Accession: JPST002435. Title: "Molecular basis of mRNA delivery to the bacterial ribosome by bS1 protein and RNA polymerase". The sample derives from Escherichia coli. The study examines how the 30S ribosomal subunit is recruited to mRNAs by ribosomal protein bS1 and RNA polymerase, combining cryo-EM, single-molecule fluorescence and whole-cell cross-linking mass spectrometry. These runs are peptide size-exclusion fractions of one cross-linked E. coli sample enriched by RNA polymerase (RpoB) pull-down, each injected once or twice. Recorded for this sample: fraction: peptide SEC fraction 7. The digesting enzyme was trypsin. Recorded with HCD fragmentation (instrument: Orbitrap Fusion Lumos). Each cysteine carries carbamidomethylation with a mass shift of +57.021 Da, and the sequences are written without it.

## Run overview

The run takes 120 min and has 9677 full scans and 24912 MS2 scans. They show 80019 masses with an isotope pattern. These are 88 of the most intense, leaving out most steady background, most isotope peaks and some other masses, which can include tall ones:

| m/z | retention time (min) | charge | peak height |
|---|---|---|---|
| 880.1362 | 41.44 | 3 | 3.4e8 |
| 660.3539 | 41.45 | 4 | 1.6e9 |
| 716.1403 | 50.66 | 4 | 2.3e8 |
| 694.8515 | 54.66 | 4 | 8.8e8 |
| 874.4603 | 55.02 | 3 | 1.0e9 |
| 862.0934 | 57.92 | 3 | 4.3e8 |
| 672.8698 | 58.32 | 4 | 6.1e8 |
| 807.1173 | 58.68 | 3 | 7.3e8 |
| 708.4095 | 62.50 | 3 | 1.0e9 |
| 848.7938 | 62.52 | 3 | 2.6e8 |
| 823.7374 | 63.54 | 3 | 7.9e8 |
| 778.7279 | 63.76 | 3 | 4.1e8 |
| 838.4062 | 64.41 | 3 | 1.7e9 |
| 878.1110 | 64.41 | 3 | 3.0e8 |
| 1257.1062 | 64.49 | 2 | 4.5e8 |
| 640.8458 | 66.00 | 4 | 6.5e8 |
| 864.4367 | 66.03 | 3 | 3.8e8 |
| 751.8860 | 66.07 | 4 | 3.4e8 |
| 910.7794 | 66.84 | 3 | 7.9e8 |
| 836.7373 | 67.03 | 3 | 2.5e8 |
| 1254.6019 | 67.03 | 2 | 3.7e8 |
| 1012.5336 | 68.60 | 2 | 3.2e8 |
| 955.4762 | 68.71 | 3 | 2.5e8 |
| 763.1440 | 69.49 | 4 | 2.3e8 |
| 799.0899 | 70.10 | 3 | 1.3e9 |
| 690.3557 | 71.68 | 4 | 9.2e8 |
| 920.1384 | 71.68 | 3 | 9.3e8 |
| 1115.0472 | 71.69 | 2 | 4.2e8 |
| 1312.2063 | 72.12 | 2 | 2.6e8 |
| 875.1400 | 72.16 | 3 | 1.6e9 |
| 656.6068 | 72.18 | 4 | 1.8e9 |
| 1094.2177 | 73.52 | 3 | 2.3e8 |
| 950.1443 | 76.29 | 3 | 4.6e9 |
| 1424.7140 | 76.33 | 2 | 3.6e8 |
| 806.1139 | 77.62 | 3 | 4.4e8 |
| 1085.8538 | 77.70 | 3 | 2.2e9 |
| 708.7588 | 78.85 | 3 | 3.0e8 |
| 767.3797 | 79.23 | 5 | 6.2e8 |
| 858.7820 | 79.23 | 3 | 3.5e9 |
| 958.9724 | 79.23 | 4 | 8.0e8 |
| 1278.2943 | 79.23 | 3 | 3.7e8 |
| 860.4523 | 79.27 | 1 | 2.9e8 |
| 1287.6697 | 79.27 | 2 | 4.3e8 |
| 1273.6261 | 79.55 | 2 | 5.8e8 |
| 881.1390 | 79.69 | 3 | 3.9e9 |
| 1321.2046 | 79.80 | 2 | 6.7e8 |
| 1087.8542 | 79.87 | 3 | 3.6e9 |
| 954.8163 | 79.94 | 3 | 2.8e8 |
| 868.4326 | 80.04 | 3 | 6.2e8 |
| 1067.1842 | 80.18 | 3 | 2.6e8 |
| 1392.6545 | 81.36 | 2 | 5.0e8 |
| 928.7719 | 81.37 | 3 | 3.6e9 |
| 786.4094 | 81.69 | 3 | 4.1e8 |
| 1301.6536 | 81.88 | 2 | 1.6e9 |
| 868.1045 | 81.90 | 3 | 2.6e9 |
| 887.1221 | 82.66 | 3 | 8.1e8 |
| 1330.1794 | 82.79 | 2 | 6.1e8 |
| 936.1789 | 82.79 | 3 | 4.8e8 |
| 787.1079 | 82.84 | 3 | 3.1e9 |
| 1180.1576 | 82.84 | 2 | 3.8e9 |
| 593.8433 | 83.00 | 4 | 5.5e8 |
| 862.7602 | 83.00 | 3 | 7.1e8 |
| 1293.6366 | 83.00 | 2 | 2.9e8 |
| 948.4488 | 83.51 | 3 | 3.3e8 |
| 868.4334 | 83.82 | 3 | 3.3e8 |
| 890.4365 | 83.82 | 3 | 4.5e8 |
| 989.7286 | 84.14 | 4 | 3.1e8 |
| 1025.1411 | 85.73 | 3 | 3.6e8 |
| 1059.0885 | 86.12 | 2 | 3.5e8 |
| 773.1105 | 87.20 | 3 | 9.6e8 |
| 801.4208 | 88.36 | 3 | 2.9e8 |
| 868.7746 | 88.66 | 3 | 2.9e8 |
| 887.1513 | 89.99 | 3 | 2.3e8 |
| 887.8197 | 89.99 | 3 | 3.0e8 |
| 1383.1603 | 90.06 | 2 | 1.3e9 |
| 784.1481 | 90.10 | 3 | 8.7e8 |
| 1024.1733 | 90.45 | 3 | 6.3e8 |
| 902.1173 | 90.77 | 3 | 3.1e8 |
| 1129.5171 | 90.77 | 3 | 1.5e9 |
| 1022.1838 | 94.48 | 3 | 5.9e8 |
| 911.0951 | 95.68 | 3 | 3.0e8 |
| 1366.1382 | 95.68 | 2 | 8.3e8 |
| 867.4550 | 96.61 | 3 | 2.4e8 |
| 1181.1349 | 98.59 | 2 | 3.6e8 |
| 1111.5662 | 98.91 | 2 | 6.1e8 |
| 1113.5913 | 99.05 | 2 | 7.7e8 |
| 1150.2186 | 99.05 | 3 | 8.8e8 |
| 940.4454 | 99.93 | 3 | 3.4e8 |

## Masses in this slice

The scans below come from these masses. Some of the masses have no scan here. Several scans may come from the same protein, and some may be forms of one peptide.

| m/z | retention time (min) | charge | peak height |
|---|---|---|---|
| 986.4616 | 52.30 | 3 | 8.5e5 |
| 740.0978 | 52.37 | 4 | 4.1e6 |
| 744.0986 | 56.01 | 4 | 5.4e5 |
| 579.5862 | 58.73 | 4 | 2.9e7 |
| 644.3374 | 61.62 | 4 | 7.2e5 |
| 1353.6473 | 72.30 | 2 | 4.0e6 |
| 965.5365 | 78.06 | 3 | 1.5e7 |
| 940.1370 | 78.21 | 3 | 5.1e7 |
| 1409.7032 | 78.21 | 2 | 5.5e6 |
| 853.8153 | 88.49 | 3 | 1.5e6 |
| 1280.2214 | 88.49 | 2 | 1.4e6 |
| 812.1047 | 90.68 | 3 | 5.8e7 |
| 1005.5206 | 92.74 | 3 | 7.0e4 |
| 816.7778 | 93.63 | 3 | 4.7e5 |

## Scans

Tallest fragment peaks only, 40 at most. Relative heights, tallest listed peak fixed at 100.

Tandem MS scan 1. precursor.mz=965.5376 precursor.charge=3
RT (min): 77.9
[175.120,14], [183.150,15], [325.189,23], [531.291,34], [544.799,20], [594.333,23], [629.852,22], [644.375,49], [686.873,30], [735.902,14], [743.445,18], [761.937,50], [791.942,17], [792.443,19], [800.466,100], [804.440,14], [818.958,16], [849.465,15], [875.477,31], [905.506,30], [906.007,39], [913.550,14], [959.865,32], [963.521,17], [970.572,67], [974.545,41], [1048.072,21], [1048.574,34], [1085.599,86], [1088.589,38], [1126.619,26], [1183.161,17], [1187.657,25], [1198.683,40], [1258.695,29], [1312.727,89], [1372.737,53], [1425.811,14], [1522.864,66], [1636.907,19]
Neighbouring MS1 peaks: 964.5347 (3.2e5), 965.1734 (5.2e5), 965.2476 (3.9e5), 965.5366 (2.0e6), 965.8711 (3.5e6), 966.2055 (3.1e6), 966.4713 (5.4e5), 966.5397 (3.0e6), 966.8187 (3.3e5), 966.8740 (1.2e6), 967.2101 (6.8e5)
Leading candidate: TPHIQNLAVGGVANPINLDGLGVLNLER [high]
Fragment ions: 175.120 y1, 325.189 NPI internal, 531.291 y4, 544.799 b11(2+), 594.333 b12(2+), 629.852 b13(2+), 644.375 y5, 686.873 b14(2+), 743.445 y6, 761.937 y14(2+), 791.942 b16(2+), 792.443 b16(2+) iso1, 800.466 y7, 804.440 b7, 818.958 y15(2+), 875.477 b8, 905.506 b18(2+), 906.007 b18(2+) iso1, 913.550 y8, 959.865 precursor-17(3+), 970.572 y9, 974.545 b9, 1048.072 b21(2+), 1048.574 b21(2+) iso1, 1085.599 y10, 1088.589 b11, 1187.657 b12, 1198.683 y11, 1258.695 b13, 1312.727 y12, 1372.737 b14, 1425.811 y13, 1522.864 y14, 1636.907 y15

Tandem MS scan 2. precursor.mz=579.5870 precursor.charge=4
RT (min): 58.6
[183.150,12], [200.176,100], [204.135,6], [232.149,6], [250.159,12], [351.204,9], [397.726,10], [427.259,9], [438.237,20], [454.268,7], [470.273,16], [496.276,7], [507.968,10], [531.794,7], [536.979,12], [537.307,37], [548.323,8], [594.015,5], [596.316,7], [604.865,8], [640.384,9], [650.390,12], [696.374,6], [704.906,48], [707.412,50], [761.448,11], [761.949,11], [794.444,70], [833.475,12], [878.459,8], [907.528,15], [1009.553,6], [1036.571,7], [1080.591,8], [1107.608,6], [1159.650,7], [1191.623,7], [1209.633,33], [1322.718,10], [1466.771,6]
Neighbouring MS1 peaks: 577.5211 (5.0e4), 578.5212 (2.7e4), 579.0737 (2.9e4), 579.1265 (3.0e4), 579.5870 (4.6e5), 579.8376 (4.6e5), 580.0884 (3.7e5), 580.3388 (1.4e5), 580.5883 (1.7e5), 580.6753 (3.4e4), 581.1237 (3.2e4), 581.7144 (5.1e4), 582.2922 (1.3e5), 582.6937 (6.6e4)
Leading candidate: no confident match

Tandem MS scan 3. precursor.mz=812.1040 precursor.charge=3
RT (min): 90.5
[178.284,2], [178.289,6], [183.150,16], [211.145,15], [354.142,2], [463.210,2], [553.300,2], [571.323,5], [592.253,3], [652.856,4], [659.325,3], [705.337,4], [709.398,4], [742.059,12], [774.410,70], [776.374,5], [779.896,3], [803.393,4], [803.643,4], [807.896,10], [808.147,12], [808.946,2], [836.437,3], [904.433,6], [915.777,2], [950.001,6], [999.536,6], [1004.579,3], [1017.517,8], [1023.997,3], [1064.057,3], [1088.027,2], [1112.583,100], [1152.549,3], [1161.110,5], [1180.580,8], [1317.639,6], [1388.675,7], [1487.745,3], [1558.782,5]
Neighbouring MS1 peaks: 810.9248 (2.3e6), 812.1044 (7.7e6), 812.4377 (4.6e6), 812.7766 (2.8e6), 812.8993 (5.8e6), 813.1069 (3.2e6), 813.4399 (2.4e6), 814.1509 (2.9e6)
Leading candidate: LPPEVNLIAVAHYLQALECQR [high]
Fragment ions: 183.150 a2, 211.145 b2, 463.210 y3, 553.300 PEVNL internal, 592.253 y4, 659.325 y10(2+), 705.337 y5, 709.398 b13(2+), 742.059 y19(3+), 774.410 y20(3+), 776.374 y6, 779.896 y13(2+), 836.437 y14(2+), 904.433 y7, 950.001 y16(2+), 999.536 y17(2+), 1017.517 y8, 1064.057 y18(2+), 1112.583 y19(2+), 1161.110 y20(2+), 1180.580 y9, 1317.639 y10, 1388.675 y11, 1487.745 y12, 1558.782 y13

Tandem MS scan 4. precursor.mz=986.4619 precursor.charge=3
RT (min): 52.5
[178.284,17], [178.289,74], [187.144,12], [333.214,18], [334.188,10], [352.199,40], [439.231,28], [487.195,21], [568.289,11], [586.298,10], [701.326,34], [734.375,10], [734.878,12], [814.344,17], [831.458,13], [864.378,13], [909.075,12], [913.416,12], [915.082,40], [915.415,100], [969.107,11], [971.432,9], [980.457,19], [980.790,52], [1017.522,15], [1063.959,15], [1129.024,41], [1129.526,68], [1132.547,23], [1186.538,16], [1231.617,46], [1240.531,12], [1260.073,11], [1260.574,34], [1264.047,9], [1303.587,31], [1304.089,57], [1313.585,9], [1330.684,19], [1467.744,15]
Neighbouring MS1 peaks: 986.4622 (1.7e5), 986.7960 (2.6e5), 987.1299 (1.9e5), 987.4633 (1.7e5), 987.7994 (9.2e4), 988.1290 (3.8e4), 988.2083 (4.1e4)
Leading candidate: TIHSFDPCMACAVHVVDADGNEVVSVK [fairly high]
Fragment ions: 187.144 a2, 333.214 y3, 334.188 b3-18, 352.199 b3, 439.231 b4, 487.195 HSFD internal, 568.289 b5-18, 586.298 b5, 701.326 b6, 734.375 y14(2+), 734.878 y14(2+) iso1, 814.344 b14(2+), 831.458 y8, 913.416 b16(2+), 915.082 y25(3+), 915.415 y25(3+) iso1, 980.457 precursor-18(3+), 980.790 precursor-17(3+), 1017.522 y10, 1063.959 b19(2+), 1129.024 y21(2+), 1129.526 y21(2+) iso1, 1132.547 y11, 1186.538 y22(2+), 1231.617 y12, 1260.073 y23(2+), 1303.587 y24(2+), 1304.089 y24(2+) iso1, 1330.684 y13, 1467.744 y14

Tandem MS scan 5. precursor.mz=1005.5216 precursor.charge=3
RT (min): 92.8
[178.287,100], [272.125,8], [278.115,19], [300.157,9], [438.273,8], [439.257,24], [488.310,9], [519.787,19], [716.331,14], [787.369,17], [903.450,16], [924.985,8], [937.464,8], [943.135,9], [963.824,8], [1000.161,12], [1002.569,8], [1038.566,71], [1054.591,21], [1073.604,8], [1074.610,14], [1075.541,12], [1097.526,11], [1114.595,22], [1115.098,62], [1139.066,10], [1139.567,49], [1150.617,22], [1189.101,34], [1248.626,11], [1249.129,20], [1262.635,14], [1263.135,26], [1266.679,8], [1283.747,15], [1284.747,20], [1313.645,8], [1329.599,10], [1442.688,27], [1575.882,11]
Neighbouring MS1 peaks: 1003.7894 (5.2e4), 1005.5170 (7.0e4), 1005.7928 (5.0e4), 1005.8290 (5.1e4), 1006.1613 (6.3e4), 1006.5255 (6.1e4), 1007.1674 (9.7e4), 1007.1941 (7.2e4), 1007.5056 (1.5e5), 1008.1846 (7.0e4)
Leading candidate: AEVMDAVAPGGLGGTYAGNPIACVAALEVLK [low]
Fragment ions: 300.157 b3, 488.310 y4, 716.331 b7, 787.369 b8, 1002.569 y9, 1073.604 y10, 1114.595 y23(2+), 1283.747 y12, 1284.747 y12 iso1

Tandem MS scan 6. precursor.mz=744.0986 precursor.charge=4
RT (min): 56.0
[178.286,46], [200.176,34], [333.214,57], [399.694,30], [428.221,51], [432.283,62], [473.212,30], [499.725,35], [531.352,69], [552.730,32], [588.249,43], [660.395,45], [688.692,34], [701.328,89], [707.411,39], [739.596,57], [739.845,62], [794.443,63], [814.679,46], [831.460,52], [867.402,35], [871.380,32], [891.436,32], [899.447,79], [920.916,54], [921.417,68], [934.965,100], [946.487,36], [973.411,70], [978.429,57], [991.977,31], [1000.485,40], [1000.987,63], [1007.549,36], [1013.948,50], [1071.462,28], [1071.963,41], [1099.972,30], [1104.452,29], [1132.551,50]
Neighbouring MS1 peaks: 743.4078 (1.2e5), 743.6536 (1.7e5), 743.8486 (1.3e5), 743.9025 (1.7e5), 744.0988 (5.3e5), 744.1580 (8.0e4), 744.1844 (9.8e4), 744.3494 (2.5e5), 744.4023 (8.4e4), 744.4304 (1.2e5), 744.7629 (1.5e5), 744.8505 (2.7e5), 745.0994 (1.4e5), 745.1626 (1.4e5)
Against scan 4, this peptide measures about 16.00 Da heavier. Recurring here: that scan's b6, y3, y8 and y11. Moved by the same mass, divided by the ion's charge: scan 4's b16(2+) to 921.417, b19(2+) to 1071.963.
Leading candidate: TIHSFDPCM(+15.99)ACAVHVVDADGNEVVSVK [fairly high]
Fragment ions: 333.214 y3, 399.694 b7(2+), 432.283 y4, 531.352 y5, 660.395 y6, 701.328 b6, 739.596 precursor-18(4+), 739.845 precursor-17(4+), 831.460 y8, 899.447 y17(2+), 921.417 b16(2+), 934.965 y18(2+), 946.487 y9, 1071.963 b19(2+), 1132.551 y11

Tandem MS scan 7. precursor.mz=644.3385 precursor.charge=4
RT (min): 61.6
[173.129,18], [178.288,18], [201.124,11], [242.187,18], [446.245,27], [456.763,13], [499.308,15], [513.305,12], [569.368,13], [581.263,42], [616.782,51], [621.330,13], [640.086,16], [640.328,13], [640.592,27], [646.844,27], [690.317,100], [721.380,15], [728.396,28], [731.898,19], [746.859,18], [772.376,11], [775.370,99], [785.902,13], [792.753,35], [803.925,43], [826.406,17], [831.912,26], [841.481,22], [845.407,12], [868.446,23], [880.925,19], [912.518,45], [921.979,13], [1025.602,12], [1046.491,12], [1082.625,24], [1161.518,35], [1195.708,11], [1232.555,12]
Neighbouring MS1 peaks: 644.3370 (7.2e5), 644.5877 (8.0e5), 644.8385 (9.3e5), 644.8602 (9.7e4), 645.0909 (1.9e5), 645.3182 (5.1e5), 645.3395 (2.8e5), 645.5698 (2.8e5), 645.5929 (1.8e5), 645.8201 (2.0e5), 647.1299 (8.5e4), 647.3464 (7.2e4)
Leading candidate: IKDLVASGQLGIFAN(+0.98)GYWGHPAMK [high]
Fragment ions: 242.187 b2, 446.245 y4, 456.763 b9(2+), 513.305 b10(2+), 569.368 b5, 581.263 y10(2+), 616.782 y11(2+), 640.086 precursor-17(4+), 640.328 y6, 690.317 y12(2+), 746.859 y13(2+), 775.370 y14(2+), 826.406 y7, 831.912 y15(2+), 912.518 b9, 1025.602 b10, 1046.491 y9, 1082.625 b11, 1161.518 y10, 1195.708 b12, 1232.555 y11

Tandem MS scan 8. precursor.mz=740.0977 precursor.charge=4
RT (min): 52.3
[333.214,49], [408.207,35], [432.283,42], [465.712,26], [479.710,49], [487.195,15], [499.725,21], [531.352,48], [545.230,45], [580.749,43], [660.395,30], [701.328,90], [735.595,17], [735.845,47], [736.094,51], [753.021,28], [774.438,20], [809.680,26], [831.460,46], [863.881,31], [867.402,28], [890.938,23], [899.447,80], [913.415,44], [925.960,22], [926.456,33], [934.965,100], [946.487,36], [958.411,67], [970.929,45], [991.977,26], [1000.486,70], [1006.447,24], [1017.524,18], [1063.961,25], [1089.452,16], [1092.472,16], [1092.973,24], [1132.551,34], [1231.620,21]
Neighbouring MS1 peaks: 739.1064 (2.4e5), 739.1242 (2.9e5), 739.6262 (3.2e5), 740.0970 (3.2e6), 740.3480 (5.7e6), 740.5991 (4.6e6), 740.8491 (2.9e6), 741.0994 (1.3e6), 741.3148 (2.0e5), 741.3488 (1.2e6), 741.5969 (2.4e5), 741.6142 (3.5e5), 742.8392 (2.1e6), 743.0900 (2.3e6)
The same neutral mass as scan 4, at another charge and at about the same time. Recurring here: scan 4's b6, b16(2+), b19(2+), y3, y8, y10, y11 and y12.
Leading candidate: TIHSFDPCMACAVHVVDADGNEVVSVK [high]
Fragment ions: 333.214 y3, 432.283 y4, 479.710 b8(2+), 487.195 HSFD internal, 531.352 y5, 545.230 b9(2+), 580.749 b10(2+), 660.395 y6, 701.328 b6, 735.595 precursor-18(4+), 735.845 precursor-17(4+), 736.094 precursor-17(4+) iso1, 753.021 y21(3+), 774.438 y7, 809.680 b22(3+), 831.460 y8, 863.881 b15(2+), 890.938 y17-17(2+), 899.447 y17(2+), 913.415 b16(2+), 925.960 y18-18(2+), 926.456 y18-17(2+), 934.965 y18(2+), 946.487 y9, 958.411 b8, 970.929 b17(2+), 991.977 y19-17(2+), 1000.486 y19(2+), 1006.447 b18(2+), 1017.524 y10, 1063.961 b19(2+), 1089.452 b9, 1092.472 b20(2+), 1092.973 b20(2+) iso1, 1132.551 y11, 1231.620 y12

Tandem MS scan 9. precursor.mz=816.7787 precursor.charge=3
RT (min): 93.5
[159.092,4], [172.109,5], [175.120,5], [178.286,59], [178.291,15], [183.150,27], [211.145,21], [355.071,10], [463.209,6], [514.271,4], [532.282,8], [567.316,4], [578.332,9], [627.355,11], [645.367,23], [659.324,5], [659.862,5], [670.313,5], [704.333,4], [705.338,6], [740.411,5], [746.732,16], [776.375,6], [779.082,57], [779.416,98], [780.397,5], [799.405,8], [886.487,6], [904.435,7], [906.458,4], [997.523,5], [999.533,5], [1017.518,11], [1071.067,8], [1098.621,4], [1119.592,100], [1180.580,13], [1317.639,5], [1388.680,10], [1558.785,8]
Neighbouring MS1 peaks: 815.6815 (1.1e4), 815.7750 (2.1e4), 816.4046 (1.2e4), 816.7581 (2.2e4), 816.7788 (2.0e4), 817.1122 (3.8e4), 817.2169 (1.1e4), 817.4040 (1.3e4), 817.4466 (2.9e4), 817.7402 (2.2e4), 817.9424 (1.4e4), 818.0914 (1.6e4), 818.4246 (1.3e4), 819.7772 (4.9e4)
Compared with scan 3, the neutral mass is about 14.02 Da heavier. The peaks in common include scan 3's y7, y8, y9, y10, y10(2+), y11, y13 and y17(2+). Moved by the same mass, divided by the ion's charge: scan 3's y18(2+) to 1071.067, y19(2+) to 1119.592, y19(3+) to 746.732, y20(3+) to 779.082.
Leading candidate: LPPE(+14.02)VNLIAVAHYLQALECQR [fairly high]
Fragment ions: 175.120 y1, 183.150 a2, 211.145 b2, 463.209 y3, 567.316 PE(+14.02)VNL internal, 659.324 y10(2+), 705.338 y5, 746.732 y19(3+), 776.375 y6, 779.082 y20(3+), 779.416 y20(3+) iso1, 904.435 y7, 999.533 y17(2+), 1017.518 y8, 1071.067 y18(2+), 1119.592 y19(2+), 1180.580 y9, 1317.639 y10, 1388.680 y11, 1558.785 y13

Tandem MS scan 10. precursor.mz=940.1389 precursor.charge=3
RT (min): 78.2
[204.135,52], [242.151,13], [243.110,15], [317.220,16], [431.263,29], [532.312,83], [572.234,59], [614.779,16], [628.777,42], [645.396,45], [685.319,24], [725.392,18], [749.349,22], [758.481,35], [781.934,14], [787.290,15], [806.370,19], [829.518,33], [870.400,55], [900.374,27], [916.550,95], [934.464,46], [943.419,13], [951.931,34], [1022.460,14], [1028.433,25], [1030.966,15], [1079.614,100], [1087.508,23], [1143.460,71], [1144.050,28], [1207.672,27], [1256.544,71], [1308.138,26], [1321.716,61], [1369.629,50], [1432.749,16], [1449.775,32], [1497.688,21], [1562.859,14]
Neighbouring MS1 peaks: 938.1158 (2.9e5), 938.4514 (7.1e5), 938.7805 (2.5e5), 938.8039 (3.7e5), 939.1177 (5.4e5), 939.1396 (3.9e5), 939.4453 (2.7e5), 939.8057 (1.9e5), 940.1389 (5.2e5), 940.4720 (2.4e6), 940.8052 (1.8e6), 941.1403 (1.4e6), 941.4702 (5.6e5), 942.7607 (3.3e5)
Leading candidate: TVHCCELQDILQNQYSALITNIGK [high]
Fragment ions: 204.135 y2, 242.151 LQ internal, 243.110 QN internal, 317.220 y3, 431.263 y4, 532.312 y5, 572.234 b9(2+), 628.777 b10(2+), 645.396 y6, 685.319 b11(2+), 725.392 y13(2+), 749.349 b12(2+), 758.481 y7, 781.934 y14(2+), 787.290 b6, 806.370 b13(2+), 829.518 y8, 870.400 b14(2+), 900.374 b7, 916.550 y9, 934.464 precursor-17(3+), 943.419 b15-17(2+), 951.931 b15(2+), 1022.460 b17-17(2+), 1028.433 b8, 1030.966 b17(2+), 1079.614 y10, 1087.508 b18(2+), 1143.460 b9, 1144.050 b19(2+), 1207.672 y11, 1256.544 b10, 1308.138 b22(2+), 1321.716 y12, 1369.629 b11, 1432.749 y13-17, 1449.775 y13, 1497.688 b12, 1562.859 y14

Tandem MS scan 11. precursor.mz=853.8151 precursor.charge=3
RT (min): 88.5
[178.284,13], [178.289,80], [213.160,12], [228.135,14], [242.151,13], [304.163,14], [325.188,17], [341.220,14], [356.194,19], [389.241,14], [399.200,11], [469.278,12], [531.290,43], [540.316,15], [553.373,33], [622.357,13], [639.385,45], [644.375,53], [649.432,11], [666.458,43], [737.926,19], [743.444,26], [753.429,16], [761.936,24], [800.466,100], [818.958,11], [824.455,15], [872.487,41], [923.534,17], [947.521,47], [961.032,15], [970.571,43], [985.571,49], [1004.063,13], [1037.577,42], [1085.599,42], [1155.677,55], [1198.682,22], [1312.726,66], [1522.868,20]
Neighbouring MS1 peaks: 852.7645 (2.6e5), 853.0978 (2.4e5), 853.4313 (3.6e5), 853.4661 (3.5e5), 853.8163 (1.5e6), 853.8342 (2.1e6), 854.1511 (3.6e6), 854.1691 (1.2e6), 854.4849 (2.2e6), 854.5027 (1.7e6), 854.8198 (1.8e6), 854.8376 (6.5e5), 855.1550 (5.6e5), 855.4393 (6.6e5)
Compared with scan 1, the neutral mass is about 335.17 Da lighter. Recurring here: scan 1's y7, y9, y10, y11, y12, y14, y14(2+) and y15(2+). Shifted by that mass: that scan's b7 to 469.278 (b4 here), b8 to 540.316 (b5 here), b9 to 639.385 (b6 here), b11 to 753.429 (b8 here), b13 to 923.534 (b10 here).
Leading candidate: IQNLAVGGVANPINLDGLGVLNLER [high]
Fragment ions: 213.160 VL internal, 228.135 NL internal, 242.151 b2, 304.163 y2, 325.188 NPI internal, 341.220 INL internal, 356.194 b3, 469.278 b4, 531.290 y4, 540.316 b5, 622.357 b6-17, 639.385 b6, 644.375 y5, 743.444 y6, 753.429 b8, 761.936 y14(2+), 800.466 y7, 818.958 y15(2+), 923.534 b10, 961.032 y19(2+), 970.571 y9, 1037.577 b11, 1085.599 y10, 1198.682 y11, 1312.726 y12, 1522.868 y14

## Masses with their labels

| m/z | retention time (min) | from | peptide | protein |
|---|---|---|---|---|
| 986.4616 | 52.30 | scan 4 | TIHSFDPCMACAVHVVDADGNEVVSVK | hybC |
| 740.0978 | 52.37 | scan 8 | TIHSFDPCMACAVHVVDADGNEVVSVK | hybC |
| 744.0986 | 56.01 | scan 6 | TIHSFDPCM(+15.99)ACAVHVVDADGNEVVSVK | hybC |
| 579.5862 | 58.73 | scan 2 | not assigned | - |
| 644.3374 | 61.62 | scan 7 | IKDLVASGQLGIFAN(+0.98)GYWGHPAMK | hybC |
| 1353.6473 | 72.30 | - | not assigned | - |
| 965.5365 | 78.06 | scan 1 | TPHIQNLAVGGVANPINLDGLGVLNLER | hybC |
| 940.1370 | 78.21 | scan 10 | TVHCCELQDILQNQYSALITNIGK | hybC |
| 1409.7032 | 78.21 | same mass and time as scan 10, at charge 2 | TVHCCELQDILQNQYSALITNIGK | hybC |
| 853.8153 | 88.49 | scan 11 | IQNLAVGGVANPINLDGLGVLNLER | hybC |
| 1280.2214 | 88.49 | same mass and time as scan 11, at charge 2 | IQNLAVGGVANPINLDGLGVLNLER | hybC |
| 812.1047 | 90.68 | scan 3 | LPPEVNLIAVAHYLQALECQR | hybC |
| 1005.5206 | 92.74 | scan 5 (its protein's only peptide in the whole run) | AEVMDAVAPGGLGGTYAGNPIACVAALEVLK (uncertain) | gabT, if the peptide is right (rests on one peptide) |
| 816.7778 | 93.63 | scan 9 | LPPE(+14.02)VNLIAVAHYLQALECQR | hybC |

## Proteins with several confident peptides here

- Scans 1, 3, 4, 6, 7, 8, 9, 10 and 11: 6 peptides of Hydrogenase-2 large chain (hybC, P0ACE1). These scans cover residues 155-199, 212-239, 429-452 and 539-565 of its 567 residues.